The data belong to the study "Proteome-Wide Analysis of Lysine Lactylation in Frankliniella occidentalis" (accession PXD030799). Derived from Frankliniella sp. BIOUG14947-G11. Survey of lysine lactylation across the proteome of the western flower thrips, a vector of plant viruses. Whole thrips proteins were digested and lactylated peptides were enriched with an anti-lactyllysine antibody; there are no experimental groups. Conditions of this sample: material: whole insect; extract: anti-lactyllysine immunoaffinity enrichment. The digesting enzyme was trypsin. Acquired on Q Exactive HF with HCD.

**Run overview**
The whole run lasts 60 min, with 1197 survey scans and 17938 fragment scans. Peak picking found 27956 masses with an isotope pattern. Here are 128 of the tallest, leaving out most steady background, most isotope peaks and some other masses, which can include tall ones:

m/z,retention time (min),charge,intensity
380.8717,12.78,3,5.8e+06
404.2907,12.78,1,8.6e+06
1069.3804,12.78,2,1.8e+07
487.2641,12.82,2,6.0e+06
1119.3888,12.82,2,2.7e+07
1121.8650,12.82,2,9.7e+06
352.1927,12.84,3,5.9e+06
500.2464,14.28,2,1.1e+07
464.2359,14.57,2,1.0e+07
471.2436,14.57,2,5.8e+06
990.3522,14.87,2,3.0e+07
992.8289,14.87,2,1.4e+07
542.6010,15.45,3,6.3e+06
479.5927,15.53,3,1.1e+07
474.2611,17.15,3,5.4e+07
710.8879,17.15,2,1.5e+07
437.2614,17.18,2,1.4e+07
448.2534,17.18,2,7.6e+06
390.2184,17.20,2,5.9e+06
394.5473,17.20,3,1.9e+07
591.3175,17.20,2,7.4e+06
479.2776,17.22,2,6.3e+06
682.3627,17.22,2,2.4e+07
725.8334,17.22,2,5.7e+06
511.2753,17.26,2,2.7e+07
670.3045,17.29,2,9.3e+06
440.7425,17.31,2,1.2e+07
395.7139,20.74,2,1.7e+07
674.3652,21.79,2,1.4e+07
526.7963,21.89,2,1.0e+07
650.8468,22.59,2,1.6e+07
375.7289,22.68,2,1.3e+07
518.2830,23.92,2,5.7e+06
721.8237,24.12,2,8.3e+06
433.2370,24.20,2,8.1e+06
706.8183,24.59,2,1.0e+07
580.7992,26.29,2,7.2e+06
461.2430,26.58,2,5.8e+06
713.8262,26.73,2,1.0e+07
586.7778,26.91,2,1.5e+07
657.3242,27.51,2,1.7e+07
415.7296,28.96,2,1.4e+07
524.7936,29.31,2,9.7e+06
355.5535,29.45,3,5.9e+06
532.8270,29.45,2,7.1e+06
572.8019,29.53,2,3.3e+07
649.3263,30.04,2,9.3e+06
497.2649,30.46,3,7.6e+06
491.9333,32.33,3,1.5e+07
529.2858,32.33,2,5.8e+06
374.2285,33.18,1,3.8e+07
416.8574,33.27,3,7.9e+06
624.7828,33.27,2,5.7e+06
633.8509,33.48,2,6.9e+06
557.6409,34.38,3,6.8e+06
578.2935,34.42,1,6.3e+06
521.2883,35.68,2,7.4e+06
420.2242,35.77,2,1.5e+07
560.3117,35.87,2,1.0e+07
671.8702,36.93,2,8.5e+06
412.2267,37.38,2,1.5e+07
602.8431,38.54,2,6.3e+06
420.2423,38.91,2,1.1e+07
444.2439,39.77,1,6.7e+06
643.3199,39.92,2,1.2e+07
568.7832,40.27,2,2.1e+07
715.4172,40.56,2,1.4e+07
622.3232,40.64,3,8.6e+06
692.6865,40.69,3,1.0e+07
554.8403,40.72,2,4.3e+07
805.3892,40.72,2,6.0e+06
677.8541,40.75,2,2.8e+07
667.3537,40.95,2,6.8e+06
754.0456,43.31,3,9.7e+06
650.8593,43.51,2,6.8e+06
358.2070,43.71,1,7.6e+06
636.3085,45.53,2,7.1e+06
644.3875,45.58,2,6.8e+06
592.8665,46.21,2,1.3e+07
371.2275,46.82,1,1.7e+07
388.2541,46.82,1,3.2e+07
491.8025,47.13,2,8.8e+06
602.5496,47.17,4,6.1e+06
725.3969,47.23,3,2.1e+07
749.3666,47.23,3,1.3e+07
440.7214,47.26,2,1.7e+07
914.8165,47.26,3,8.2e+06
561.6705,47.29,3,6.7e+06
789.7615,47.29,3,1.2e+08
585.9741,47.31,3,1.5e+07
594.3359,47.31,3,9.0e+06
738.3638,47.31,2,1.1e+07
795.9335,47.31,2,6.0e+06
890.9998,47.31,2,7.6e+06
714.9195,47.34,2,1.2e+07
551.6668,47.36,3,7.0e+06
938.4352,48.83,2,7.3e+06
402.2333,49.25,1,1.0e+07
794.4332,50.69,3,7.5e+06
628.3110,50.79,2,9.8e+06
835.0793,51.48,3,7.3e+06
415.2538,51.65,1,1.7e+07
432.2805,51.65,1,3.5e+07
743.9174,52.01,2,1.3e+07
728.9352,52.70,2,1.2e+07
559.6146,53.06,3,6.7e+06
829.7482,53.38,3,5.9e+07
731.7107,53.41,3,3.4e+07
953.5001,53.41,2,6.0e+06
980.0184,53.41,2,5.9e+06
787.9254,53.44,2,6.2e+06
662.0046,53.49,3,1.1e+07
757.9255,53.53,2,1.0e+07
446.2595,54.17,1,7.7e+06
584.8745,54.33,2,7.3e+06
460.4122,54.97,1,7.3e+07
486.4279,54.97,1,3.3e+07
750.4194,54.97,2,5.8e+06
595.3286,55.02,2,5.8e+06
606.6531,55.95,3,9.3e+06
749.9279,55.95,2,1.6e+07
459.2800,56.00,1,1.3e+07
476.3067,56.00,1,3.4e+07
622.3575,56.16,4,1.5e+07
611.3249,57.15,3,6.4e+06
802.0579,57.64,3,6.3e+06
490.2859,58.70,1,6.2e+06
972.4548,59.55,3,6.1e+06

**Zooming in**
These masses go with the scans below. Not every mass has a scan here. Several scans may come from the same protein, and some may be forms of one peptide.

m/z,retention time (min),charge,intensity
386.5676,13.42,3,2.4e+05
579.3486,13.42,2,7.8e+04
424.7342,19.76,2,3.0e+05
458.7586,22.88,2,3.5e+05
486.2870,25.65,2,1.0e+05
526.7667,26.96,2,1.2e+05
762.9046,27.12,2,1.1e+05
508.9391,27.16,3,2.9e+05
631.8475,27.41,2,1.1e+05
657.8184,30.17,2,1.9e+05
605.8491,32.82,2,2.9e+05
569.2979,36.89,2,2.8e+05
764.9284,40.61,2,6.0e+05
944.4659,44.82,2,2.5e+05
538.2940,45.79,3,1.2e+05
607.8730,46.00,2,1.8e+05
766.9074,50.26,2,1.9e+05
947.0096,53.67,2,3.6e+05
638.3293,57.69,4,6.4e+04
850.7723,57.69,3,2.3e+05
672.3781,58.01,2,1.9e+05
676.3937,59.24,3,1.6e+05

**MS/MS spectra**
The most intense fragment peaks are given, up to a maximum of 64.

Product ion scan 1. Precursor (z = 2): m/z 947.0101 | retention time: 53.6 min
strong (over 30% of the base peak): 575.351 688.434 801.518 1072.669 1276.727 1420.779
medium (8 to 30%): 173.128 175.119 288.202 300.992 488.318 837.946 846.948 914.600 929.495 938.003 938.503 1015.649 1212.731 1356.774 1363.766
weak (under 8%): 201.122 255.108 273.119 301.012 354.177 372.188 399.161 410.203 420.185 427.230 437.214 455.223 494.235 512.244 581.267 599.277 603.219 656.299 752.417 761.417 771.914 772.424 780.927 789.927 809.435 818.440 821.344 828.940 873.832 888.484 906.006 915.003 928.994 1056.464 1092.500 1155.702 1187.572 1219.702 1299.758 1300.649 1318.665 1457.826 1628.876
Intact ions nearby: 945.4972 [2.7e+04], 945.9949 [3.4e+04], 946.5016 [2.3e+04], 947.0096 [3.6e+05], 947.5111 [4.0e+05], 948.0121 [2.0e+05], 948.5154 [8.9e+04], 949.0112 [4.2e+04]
Top hit: SLGGGTGSGM[Oxidation]GTLLISK[Lactyl]IR
Match confidence: about even, 50%
Runners-up: SLGGGTGSGM[Oxidation]GTLIISK[Lactyl]IR, about even, 40%
The I/L forms fit the peaks equally well.
Protein: Tubulin beta chain (LOC113208689, A0A6J1SKX3, Frankliniella occidentalis)
Interpreted peaks (top candidate): 175.12 [y1], 288.20 [y2], 488.32 [y3], 575.35 [y4], 688.43 [y5], 801.52 [y6], 914.60 [y7], 1015.65 [y8], 1072.67 [y9], 1219.70 [y10], 1276.73 [y11], 1363.77 [y12], 1420.78 [y13], 761.42 [y14(2+)], 789.93 [y15(2+)], 818.44 [y16(2+)], 846.95 [y17(2+)], 201.12 [b2], 372.19 [b5], 821.34 [b10], 1092.50 [b13], 1318.67 [b15], 1155.70 [y10-CH4SO], 1212.73 [y11-CH4SO], 1299.76 [y12-CH4SO], 1356.77 [y13-CH4SO], 1457.83 [y14-CH4SO], 752.42 [y14-H2O(2+)], 780.93 [y15-H2O(2+)], 809.44 [y16-H2O(2+)], 837.95 [y17-H2O(2+)], 354.18 [b5-H2O], 455.22 [b6-H2O], 512.24 [b7-H2O], 599.28 [b8-H2O], 656.30 [b9-H2O], 1187.57 [b14-H2O], 1300.65 [b15-H2O], 173.13 [a2], 915.00 [p-CH4SO(2+)], 938.00 [p-H2O(2+)], 273.12 [internal GGGT], 938.50 [p-H2O(2+) M+1]

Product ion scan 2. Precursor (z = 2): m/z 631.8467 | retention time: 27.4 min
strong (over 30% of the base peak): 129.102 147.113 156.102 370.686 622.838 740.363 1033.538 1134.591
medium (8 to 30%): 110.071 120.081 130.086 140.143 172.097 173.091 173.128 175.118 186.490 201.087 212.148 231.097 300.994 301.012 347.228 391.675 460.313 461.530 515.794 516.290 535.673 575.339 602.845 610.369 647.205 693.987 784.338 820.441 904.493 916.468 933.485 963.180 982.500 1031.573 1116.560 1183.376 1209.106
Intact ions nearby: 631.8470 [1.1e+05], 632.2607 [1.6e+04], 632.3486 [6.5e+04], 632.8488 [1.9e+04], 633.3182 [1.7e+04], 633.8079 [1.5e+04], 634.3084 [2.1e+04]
Top hit: KTETLDDLK[Lactyl]K
Match confidence: highly likely, 90%
Protein: Sodium/potassium-transporting ATPase subunit alpha (LOC113210068, A0A6J1SYY3, Frankliniella occidentalis)
Interpreted peaks: 147.11 [y1], 347.23 [y2], 460.31 [y3], 575.34 [y4], 904.49 [y7], 1033.54 [y8], 1134.59 [y9], 916.47 [b8], 129.10 [y1-H2O], 130.09 [y1-NH3], 622.84 [p-H2O(2+)]

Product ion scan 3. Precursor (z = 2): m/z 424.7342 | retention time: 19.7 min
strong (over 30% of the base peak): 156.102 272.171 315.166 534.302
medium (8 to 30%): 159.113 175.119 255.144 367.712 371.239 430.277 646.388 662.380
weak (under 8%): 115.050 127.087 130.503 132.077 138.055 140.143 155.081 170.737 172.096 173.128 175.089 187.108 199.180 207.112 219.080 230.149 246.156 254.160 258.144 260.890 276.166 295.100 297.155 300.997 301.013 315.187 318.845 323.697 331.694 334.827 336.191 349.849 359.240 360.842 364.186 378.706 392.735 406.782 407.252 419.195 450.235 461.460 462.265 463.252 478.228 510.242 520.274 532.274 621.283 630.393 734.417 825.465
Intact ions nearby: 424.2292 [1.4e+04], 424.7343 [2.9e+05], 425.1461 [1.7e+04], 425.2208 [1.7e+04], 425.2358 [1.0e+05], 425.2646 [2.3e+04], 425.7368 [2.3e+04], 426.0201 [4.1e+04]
Top hit: GGK[Lactyl]YVPR
Match confidence: highly likely, 90%
Protein: Tubulin beta chain (LOC113208689, A0A6J1SKX3, Frankliniella occidentalis)
Interpreted peaks: 175.12 [y1], 272.17 [y2], 371.24 [y3], 534.30 [y4], 734.42 [y5], 367.71 [y5(2+)], 115.05 [b2], 315.17 [b3], 478.23 [b4], 254.16 [y2-H2O], 255.14 [y2-NH3], 297.16 [b3-H2O], 450.24 [a4], 230.15 [internal GK[Lactyl]-CO], 258.14 [internal GK[Lactyl]], 336.19 [internal K[Lactyl]Y-CO], 364.19 [internal K[Lactyl]Y], 463.25 [internal K[Lactyl]YV], 520.27 [internal GK[Lactyl]YV]

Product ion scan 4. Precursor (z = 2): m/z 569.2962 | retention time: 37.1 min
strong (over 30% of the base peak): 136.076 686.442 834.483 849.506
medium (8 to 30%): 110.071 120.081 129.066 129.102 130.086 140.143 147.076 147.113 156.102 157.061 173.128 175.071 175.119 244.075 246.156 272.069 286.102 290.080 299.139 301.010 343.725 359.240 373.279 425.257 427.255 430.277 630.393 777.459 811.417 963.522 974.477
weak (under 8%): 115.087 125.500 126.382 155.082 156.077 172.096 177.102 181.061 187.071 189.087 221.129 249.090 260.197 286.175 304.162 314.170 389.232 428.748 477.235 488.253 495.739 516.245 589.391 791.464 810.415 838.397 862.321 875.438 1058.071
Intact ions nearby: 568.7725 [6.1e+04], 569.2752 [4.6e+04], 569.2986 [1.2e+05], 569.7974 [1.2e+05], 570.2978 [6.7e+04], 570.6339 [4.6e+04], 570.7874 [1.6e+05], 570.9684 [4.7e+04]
Top hit: SSEGFK[Lactyl]ALAR
Match confidence: highly likely, 90%
Protein: Sodium/potassium-transporting ATPase subunit alpha (LOC113210068, A0A6J1SYY3, Frankliniella occidentalis)
Interpreted peaks: 175.12 [y1], 246.16 [y2], 359.24 [y3], 430.28 [y4], 630.39 [y5], 777.46 [y6], 389.23 [y6(2+)], 834.48 [y7], 963.52 [y8], 175.07 [b2], 157.06 [b2-H2O], 286.10 [b3-H2O], 147.08 [a2], 120.08 [Imm-F]

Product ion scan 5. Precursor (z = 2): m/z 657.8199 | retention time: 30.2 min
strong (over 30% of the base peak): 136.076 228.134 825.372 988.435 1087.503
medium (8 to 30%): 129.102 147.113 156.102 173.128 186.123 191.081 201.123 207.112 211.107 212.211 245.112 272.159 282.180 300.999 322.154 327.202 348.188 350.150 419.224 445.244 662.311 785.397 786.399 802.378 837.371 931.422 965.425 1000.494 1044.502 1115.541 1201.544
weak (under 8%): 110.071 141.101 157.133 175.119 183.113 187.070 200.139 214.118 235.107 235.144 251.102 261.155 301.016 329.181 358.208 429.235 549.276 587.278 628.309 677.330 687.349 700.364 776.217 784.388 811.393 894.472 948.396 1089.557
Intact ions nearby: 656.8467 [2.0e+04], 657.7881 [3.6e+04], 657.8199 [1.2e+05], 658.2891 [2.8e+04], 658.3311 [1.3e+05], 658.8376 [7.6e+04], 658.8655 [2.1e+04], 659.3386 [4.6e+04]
Top hit: INVYYNEASGGK
Match confidence: almost certain, 99%
Protein: Tubulin beta chain (LOC113208689, A0A6J1SKX3, Frankliniella occidentalis)
Interpreted peaks: 147.11 [y1], 261.16 [y3], 348.19 [y4], 419.22 [y5], 662.31 [y7], 825.37 [y8], 988.44 [y9], 1087.50 [y10], 1201.54 [y11], 228.13 [b2], 327.20 [b3], 129.10 [y1-H2O], 186.12 [y2-H2O], 211.11 [b2-NH3], 200.14 [a2], 214.12 [internal NV], 136.08 [Imm-Y]

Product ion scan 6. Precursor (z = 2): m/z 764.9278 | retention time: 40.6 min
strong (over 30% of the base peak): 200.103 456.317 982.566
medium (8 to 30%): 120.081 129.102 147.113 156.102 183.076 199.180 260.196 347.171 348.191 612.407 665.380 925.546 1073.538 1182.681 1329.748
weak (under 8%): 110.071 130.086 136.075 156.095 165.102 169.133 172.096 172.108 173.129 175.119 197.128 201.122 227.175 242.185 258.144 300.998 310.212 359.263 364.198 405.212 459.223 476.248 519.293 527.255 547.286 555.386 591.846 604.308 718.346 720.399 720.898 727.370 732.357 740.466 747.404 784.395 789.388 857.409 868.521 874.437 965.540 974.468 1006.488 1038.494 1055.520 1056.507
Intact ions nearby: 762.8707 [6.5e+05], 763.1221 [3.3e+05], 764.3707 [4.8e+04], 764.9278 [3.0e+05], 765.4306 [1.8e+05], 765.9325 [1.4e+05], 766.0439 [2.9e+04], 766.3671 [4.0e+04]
Top hit: AQFK[Lactyl]GGQQGVPVLK
Match confidence: highly likely, 90%
Protein: Sodium/potassium-transporting ATPase subunit alpha (LOC113210068, A0A6J1SYY3, Frankliniella occidentalis)
Interpreted peaks: 147.11 [y1], 260.20 [y2], 359.26 [y3], 456.32 [y4], 555.39 [y5], 612.41 [y6], 740.47 [y7], 868.52 [y8], 925.55 [y9], 982.57 [y10], 1182.68 [y11], 591.85 [y11(2+)], 1329.75 [y12], 665.38 [y12(2+)], 200.10 [b2], 347.17 [b3], 547.29 [b4], 604.31 [b5], 789.39 [b7], 459.22 [b8(2+)], 974.47 [b9], 1073.54 [b10], 129.10 [y1-H2O], 130.09 [y1-NH3], 242.19 [y2-H2O], 965.54 [y10-NH3], 720.90 [y13-NH3(2+)], 183.08 [b2-NH3], 1055.52 [b10-H2O], 1056.51 [b10-NH3], 172.11 [a2], 519.29 [a4], 169.13 [internal VP-CO], 197.13 [internal VP], 258.14 [internal K[Lactyl]G], 310.21 [internal PVL], 348.19 [internal FK[Lactyl]], 405.21 [internal FK[Lactyl]G], 476.25 [internal QFK[Lactyl]], 120.08 [Imm-F]

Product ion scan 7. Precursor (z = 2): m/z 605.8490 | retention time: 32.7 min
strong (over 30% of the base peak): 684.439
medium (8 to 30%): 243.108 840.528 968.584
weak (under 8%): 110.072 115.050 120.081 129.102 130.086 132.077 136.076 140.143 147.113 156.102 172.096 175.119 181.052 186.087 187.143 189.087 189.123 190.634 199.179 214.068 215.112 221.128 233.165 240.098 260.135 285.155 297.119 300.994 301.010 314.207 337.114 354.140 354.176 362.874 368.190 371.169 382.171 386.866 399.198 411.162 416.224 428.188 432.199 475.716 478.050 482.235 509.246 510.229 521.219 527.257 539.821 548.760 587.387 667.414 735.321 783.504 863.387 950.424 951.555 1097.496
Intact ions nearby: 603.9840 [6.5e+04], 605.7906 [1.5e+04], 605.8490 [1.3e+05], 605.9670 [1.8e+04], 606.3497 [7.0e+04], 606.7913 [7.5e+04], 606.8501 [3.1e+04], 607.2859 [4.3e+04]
Top hit: GGQQGVPVLK[Lactyl]R
Match confidence: highly likely, 90%
Protein: Sodium/potassium-transporting ATPase subunit alpha (LOC113210068, A0A6J1SYY3, Frankliniella occidentalis)
Interpreted peaks: 175.12 [y1], 587.39 [y4], 684.44 [y5], 783.50 [y6], 840.53 [y7], 968.58 [y8], 115.05 [b2], 243.11 [b3], 371.17 [b4], 428.19 [b5], 527.26 [b6], 667.41 [y5-NH3], 951.56 [y8-NH3], 354.14 [b4-NH3], 411.16 [b5-NH3], 509.25 [b6-H2O], 510.23 [b6-NH3], 215.11 [a3], 186.09 [internal GQ], 285.16 [internal QGV], 314.21 [internal LK[Lactyl]]

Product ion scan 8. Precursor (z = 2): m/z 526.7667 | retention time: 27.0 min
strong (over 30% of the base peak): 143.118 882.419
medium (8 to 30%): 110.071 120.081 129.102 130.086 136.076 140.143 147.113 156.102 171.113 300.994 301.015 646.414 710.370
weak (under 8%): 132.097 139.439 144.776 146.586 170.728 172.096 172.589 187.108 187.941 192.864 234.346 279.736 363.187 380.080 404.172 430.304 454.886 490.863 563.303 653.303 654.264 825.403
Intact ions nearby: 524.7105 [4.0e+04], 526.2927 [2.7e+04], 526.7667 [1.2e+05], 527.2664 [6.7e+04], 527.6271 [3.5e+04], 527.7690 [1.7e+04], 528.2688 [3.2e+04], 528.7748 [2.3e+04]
Top hit: AVGDFK[Lactyl]SEK
Match confidence: highly likely, 90%
Protein: Elongation factor 1-beta (LOC113213378, A0A6J1T966, Frankliniella occidentalis)
Interpreted peaks: 147.11 [y1], 363.19 [y3], 563.30 [y4], 710.37 [y5], 825.40 [y6], 882.42 [y7], 171.11 [b2], 129.10 [y1-H2O], 130.09 [y1-NH3], 143.12 [a2], 120.08 [Imm-F]

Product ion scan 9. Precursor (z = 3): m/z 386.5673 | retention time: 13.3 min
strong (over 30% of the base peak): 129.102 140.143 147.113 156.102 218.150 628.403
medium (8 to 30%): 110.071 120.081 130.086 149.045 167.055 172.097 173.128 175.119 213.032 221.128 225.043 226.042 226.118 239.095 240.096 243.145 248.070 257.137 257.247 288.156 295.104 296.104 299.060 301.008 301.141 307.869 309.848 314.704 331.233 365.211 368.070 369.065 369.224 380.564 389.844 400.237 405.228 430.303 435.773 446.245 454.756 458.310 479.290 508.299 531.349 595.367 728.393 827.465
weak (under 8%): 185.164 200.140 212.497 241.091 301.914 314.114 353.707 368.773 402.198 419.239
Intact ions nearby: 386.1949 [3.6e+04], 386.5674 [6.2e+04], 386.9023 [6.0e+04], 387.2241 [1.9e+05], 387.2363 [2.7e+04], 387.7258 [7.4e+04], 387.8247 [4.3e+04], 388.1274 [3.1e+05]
Top hit: K[Lactyl]SNKPTVIAK
Match confidence: highly likely, 90%
Protein: Elongation factor 1-beta (LOC113213378, A0A6J1T966, Frankliniella occidentalis)
Interpreted peaks: 147.11 [y1], 218.15 [y2], 331.23 [y3], 430.30 [y4], 531.35 [y5], 628.40 [y6], 314.70 [y6(2+)], 435.77 [y8(2+)], 479.29 [y9(2+)], 288.16 [b2], 402.20 [b3], 728.39 [b6], 827.47 [b7], 129.10 [y1-H2O], 130.09 [y1-NH3], 200.14 [y2-H2O], 257.14 [b4-NH3(2+)], 405.23 [b7-H2O(2+)], 173.13 [a1], 380.56 [p-H2O(3+)]

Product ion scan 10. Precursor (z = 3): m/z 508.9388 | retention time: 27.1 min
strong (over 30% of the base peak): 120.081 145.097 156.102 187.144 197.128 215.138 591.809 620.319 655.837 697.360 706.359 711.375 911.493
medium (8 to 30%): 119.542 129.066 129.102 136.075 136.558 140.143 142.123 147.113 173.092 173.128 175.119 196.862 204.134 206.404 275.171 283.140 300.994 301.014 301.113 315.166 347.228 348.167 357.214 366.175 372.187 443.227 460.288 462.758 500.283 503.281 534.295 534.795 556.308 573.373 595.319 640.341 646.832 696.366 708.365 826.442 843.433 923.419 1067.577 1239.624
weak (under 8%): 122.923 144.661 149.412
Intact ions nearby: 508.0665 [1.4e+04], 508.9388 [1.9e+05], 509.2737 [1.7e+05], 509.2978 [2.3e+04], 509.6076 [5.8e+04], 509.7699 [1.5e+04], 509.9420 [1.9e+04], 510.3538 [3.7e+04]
Top hit: ITAGDGVK[Lactyl]AHDLAGK
Match confidence: highly likely, 90%
Protein: Bifunctional phosphoribosylaminoimidazole carboxylase/phosphoribosylaminoimidazole succinocarboxamide synthetase (LOC113205894, A0A6J1SA13, Frankliniella occidentalis)
Interpreted peaks: 147.11 [y1], 204.13 [y2], 275.17 [y3], 503.28 [y5], 640.34 [y6], 711.38 [y7], 911.49 [y8], 1067.58 [y10], 534.30 [y10(2+)], 591.81 [y11(2+)], 1239.62 [y12], 620.32 [y12(2+)], 655.84 [y13(2+)], 706.36 [y14(2+)], 215.14 [b2], 129.10 [y1-H2O], 646.83 [y13-H2O(2+)], 697.36 [y14-H2O(2+)], 197.13 [b2-H2O], 187.14 [a2], 129.07 [internal AG], 145.10 [internal TA-CO], 173.09 [internal TA], 301.11 [internal AGDG], 357.21 [internal GVK[Lactyl]], 366.18 [internal HDL], 534.80 [y10(2+) M+1]

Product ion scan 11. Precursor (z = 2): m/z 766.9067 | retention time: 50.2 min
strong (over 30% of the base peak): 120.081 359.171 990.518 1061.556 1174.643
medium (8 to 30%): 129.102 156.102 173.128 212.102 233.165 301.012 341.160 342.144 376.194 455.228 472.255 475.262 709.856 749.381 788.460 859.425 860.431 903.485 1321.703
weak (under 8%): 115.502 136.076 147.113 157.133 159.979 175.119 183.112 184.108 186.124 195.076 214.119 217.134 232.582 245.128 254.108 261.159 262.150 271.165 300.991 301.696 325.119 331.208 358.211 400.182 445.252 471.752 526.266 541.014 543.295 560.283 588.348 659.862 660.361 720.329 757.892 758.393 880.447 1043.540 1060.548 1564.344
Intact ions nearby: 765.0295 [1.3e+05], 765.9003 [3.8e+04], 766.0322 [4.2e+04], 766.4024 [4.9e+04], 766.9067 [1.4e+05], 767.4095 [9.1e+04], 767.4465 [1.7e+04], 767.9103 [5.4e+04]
Top hit: NPFLASDK[Lactyl]LVNSR
Match confidence: highly likely, 90%
Protein: Sodium/potassium-transporting ATPase subunit alpha (LOC113210068, A0A6J1SYY3, Frankliniella occidentalis)
Interpreted peaks: 175.12 [y1], 262.15 [y2], 376.19 [y3], 475.26 [y4], 588.35 [y5], 788.46 [y6], 903.49 [y7], 990.52 [y8], 1061.56 [y9], 1174.64 [y10], 1321.70 [y11], 212.10 [b2], 359.17 [b3], 472.26 [b4], 543.30 [b5], 1043.54 [y9-H2O], 195.08 [b2-NH3], 341.16 [b3-H2O], 342.14 [b3-NH3], 455.23 [b4-NH3], 526.27 [b5-NH3], 184.11 [a2], 757.89 [p-H2O(2+)], 758.39 [p-NH3(2+)], 186.12 [internal VN-CO], 214.12 [internal VN], 217.13 [internal PF-CO], 233.17 [internal FL-CO], 245.13 [internal PF], 261.16 [internal FL], 358.21 [internal PFL], 120.08 [Imm-F]

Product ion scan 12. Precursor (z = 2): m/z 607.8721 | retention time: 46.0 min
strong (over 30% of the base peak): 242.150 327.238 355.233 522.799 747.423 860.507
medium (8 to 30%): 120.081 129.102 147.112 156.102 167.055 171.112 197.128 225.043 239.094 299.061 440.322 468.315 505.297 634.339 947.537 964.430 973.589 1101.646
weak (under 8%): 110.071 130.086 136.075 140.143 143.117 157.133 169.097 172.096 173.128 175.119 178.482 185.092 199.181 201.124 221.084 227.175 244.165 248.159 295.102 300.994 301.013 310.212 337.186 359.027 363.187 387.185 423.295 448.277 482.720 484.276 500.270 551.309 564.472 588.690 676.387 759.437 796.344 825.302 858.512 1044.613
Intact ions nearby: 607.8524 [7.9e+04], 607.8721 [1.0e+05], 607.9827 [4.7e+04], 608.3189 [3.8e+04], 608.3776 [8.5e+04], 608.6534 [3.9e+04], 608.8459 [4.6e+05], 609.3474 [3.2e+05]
Top hit: LGALIIEGK[Lactyl]TK
Match confidence: highly likely, 90%
Protein: Bifunctional phosphoribosylaminoimidazole carboxylase/phosphoribosylaminoimidazole succinocarboxamide synthetase (LOC113205894, A0A6J1SA13, Frankliniella occidentalis)
Interpreted peaks: 147.11 [y1], 248.16 [y2], 448.28 [y3], 505.30 [y4], 634.34 [y5], 747.42 [y6], 860.51 [y7], 973.59 [y8], 1101.65 [y10], 171.11 [b2], 242.15 [b3], 355.23 [b4], 468.32 [b5], 129.10 [y1-H2O], 130.09 [y1-NH3], 143.12 [a2], 327.24 [a4], 440.32 [a5], 199.18 [internal LI-CO], 227.18 [internal LI], 387.19 [internal EGK[Lactyl]], 500.27 [internal IEGK[Lactyl]]

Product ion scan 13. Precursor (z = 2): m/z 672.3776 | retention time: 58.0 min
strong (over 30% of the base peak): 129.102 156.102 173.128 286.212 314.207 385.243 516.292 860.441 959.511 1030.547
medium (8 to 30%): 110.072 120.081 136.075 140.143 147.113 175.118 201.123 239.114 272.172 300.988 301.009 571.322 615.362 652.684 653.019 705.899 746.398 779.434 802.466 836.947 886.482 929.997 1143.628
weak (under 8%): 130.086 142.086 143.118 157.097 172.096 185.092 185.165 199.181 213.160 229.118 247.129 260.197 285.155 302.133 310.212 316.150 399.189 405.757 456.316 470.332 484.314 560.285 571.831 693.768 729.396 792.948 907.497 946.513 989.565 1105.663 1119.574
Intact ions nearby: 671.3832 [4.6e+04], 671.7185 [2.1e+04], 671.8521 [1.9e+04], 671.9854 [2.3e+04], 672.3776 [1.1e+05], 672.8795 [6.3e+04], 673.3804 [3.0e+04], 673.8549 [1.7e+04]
Top hit: K[Lactyl]LAVNMVPFPR
Match confidence: highly likely, 90%
Protein: Tubulin beta chain (LOC113208689, A0A6J1SKX3, Frankliniella occidentalis)
Interpreted peaks: 175.12 [y1], 272.17 [y2], 516.29 [y4], 615.36 [y5], 746.40 [y6], 860.44 [y7], 959.51 [y8], 1030.55 [y9], 1143.63 [y10], 314.21 [b2], 385.24 [b3], 484.31 [b4], 729.40 [b6], 907.50 [b8-H2O], 173.13 [a1], 286.21 [a2], 456.32 [a4], 285.16 [internal AVN], 120.08 [Imm-F]

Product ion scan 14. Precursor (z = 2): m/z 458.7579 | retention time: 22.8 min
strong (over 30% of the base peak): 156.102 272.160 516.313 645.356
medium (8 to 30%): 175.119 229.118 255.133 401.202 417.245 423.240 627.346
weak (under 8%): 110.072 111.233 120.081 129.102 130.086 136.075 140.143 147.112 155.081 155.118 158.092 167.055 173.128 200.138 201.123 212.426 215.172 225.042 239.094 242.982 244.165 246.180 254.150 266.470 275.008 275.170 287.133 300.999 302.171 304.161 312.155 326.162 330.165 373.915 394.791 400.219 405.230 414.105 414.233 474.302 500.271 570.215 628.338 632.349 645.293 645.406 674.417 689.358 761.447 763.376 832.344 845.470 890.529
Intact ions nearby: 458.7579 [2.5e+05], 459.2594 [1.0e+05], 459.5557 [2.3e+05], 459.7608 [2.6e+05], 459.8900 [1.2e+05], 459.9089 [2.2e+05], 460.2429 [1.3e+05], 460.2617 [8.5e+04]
Top hit: AK[Lactyl]EVLER
Match confidence: highly likely, 90%
Protein: Sodium/potassium-transporting ATPase subunit alpha (LOC113210068, A0A6J1SYY3, Frankliniella occidentalis)
Interpreted peaks: 175.12 [y1], 304.16 [y2], 417.25 [y3], 516.31 [y4], 645.36 [y5], 845.47 [y6], 423.24 [y6(2+)], 272.16 [b2], 401.20 [b3], 500.27 [b4], 158.09 [y1-NH3], 287.13 [y2-NH3], 400.22 [y3-NH3], 627.35 [y5-H2O], 414.23 [y6-H2O(2+)], 254.15 [b2-H2O], 255.13 [b2-NH3], 244.17 [a2], 201.12 [internal EV-CO], 229.12 [internal EV], 302.17 [internal K[Lactyl]E-CO], 312.16 [internal K[Lactyl]E-H2O], 330.17 [internal K[Lactyl]E]

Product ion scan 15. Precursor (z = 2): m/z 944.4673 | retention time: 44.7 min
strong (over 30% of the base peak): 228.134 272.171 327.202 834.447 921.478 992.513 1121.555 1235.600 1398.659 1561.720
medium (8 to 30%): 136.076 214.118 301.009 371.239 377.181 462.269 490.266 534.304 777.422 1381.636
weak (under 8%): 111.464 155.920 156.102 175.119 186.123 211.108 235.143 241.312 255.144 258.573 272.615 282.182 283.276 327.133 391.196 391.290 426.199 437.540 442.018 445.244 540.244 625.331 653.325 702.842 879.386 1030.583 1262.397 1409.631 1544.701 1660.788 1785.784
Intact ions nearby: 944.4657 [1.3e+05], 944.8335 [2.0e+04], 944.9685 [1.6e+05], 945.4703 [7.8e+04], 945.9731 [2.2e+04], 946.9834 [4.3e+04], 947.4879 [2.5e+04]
Relative to scan 5, the neutral mass is about 573.29 Da heavier. Recurring here: scan 5's b2 and b3. Shifted by that mass: scan 5's y3 to 834.45 (y7 here), y4 to 921.48 (y8 here), y5 to 992.51 (y9 here), y7 to 1235.60 (y11 here), y8 to 1398.66 (y12 here).
Top hit: INVYYNEASGGK[Carboxymethyl]YVPR
Match confidence: more likely than not, 75%
Protein: Tubulin beta chain (LOC113208689, A0A6J1SKX3, Frankliniella occidentalis), if the peptide is right
Interpreted peaks: 175.12 [y1], 272.17 [y2], 371.24 [y3], 534.30 [y4], 777.42 [y6], 834.45 [y7], 921.48 [y8], 992.51 [y9], 1121.56 [y10], 1235.60 [y11], 1398.66 [y12], 1561.72 [y13], 1660.79 [y14], 228.13 [b2], 327.20 [b3], 490.27 [b4], 653.33 [b5], 255.14 [y2-NH3], 1381.64 [y12-NH3], 1544.70 [y13-NH3], 211.11 [b2-NH3], 879.39 [b7-NH3], 462.27 [a4], 625.33 [a5], 186.12 [internal NV-CO], 214.12 [internal NV], 327.13 [internal YY], 377.18 [internal NVY], 426.20 [internal VYY], 540.24 [internal NVYY], 136.08 [Imm-Y]

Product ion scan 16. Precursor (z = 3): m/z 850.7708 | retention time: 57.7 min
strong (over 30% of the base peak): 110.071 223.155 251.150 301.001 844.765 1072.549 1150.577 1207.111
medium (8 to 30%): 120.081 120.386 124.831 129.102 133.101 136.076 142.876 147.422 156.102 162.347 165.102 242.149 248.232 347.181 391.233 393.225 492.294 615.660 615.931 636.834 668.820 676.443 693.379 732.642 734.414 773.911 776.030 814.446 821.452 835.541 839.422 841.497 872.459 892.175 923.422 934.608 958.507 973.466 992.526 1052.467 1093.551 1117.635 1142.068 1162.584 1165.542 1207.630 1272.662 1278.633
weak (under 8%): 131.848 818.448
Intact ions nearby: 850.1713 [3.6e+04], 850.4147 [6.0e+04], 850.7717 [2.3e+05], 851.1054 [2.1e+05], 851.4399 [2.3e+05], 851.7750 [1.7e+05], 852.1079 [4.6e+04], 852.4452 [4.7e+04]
Top hit: HLNSDQLDEILK[Lactyl]NHSEIVFAR
Match confidence: highly likely, 90%
Protein: Sodium/potassium-transporting ATPase subunit alpha (LOC113210068, A0A6J1SYY3, Frankliniella occidentalis)
Interpreted peaks: 393.23 [y3], 492.29 [y4], 734.41 [y6], 821.45 [y7], 958.51 [y8], 1072.55 [y9], 1272.66 [y10], 636.83 [y10(2+)], 693.38 [y11(2+)], 814.45 [y13(2+)], 992.53 [y16(2+)], 1093.55 [y18(2+)], 1150.58 [y19(2+)], 1207.11 [y20(2+)], 251.15 [b2], 923.42 [b8], 1052.47 [b9], 1165.54 [b10], 1278.63 [b11], 973.47 [b16(2+)], 1142.07 [y19-NH3(2+)], 347.18 [b3-H2O], 223.16 [a2], 844.77 [p-H2O(3+)], 242.15 [internal QL], 110.07 [Imm-H], 120.08 [Imm-F]

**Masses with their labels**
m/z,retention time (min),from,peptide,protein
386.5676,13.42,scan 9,K[Lactyl]SNKPTVIAK,Elongation factor 1-beta (A0A6J1T966)
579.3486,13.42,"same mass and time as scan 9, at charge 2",K[Lactyl]SNKPTVIAK,Elongation factor 1-beta (A0A6J1T966)
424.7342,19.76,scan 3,GGK[Lactyl]YVPR,Tubulin beta chain (A0A6J1SKX3)
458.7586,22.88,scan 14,AK[Lactyl]EVLER,Sodium/potassium-transporting ATPase subunit alpha (A0A6J1SYY3)
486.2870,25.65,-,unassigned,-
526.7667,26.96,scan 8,AVGDFK[Lactyl]SEK,Elongation factor 1-beta (A0A6J1T966)
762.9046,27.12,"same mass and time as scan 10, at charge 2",ITAGDGVK[Lactyl]AHDLAGK,Bifunctional phosphoribosylaminoimidazole carboxylase/phosphoribosylaminoimidazole succinocarboxamide synthetase (A0A6J1SA13)
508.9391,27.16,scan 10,ITAGDGVK[Lactyl]AHDLAGK,Bifunctional phosphoribosylaminoimidazole carboxylase/phosphoribosylaminoimidazole succinocarboxamide synthetase (A0A6J1SA13)
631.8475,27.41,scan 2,KTETLDDLK[Lactyl]K,Sodium/potassium-transporting ATPase subunit alpha (A0A6J1SYY3)
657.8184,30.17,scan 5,INVYYNEASGGK,Tubulin beta chain (A0A6J1SKX3)
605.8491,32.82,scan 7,GGQQGVPVLK[Lactyl]R,Sodium/potassium-transporting ATPase subunit alpha (A0A6J1SYY3)
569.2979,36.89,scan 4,SSEGFK[Lactyl]ALAR,Sodium/potassium-transporting ATPase subunit alpha (A0A6J1SYY3)
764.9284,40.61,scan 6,AQFK[Lactyl]GGQQGVPVLK,Sodium/potassium-transporting ATPase subunit alpha (A0A6J1SYY3)
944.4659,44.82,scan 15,INVYYNEASGGK[Carboxymethyl]YVPR (uncertain),"Tubulin beta chain (A0A6J1SKX3), if the peptide is right"
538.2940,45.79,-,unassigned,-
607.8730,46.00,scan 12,LGALIIEGK[Lactyl]TK,Bifunctional phosphoribosylaminoimidazole carboxylase/phosphoribosylaminoimidazole succinocarboxamide synthetase (A0A6J1SA13)
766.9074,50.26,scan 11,NPFLASDK[Lactyl]LVNSR,Sodium/potassium-transporting ATPase subunit alpha (A0A6J1SYY3)
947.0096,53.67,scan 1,SLGGGTGSGM[Oxidation]GTLLISK[Lactyl]IR (I or L uncertain),Tubulin beta chain (A0A6J1SKX3)
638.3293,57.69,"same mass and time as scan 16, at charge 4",HLNSDQLDEILK[Lactyl]NHSEIVFAR,Sodium/potassium-transporting ATPase subunit alpha (A0A6J1SYY3)
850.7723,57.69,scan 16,HLNSDQLDEILK[Lactyl]NHSEIVFAR,Sodium/potassium-transporting ATPase subunit alpha (A0A6J1SYY3)
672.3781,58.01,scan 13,K[Lactyl]LAVNMVPFPR,Tubulin beta chain (A0A6J1SKX3)
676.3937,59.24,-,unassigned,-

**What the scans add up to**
- Scans 1, 3, 5 and 13: 4 peptides of Tubulin beta chain (LOC113208689, A0A6J1SKX3, Frankliniella occidentalis). These scans cover residues 47-62, 138-156 and 252-262 of its 446 residues. Scan 15 may belong here too.
- Scans 2, 4, 6, 7, 11, 14 and 16: 7 peptides of Sodium/potassium-transporting ATPase subunit alpha (LOC113210068, A0A6J1SYY3, Frankliniella occidentalis). These scans cover residues 10-19, 50-56, 396-405, 413-427, 654-674 and 820-832 of its 1007 residues.
- Scans 8 and 9: 2 peptides of Elongation factor 1-beta (LOC113213378, A0A6J1T966, Frankliniella occidentalis). These scans cover residues 2-10 and 134-143 of its 229 residues.
- Scans 10 and 12: 2 peptides of Bifunctional phosphoribosylaminoimidazole carboxylase/phosphoribosylaminoimidazole succinocarboxamide synthetase (LOC113205894, A0A6J1SA13, Frankliniella occidentalis). These scans cover residues 11-21 and 41-55 of its 425 residues.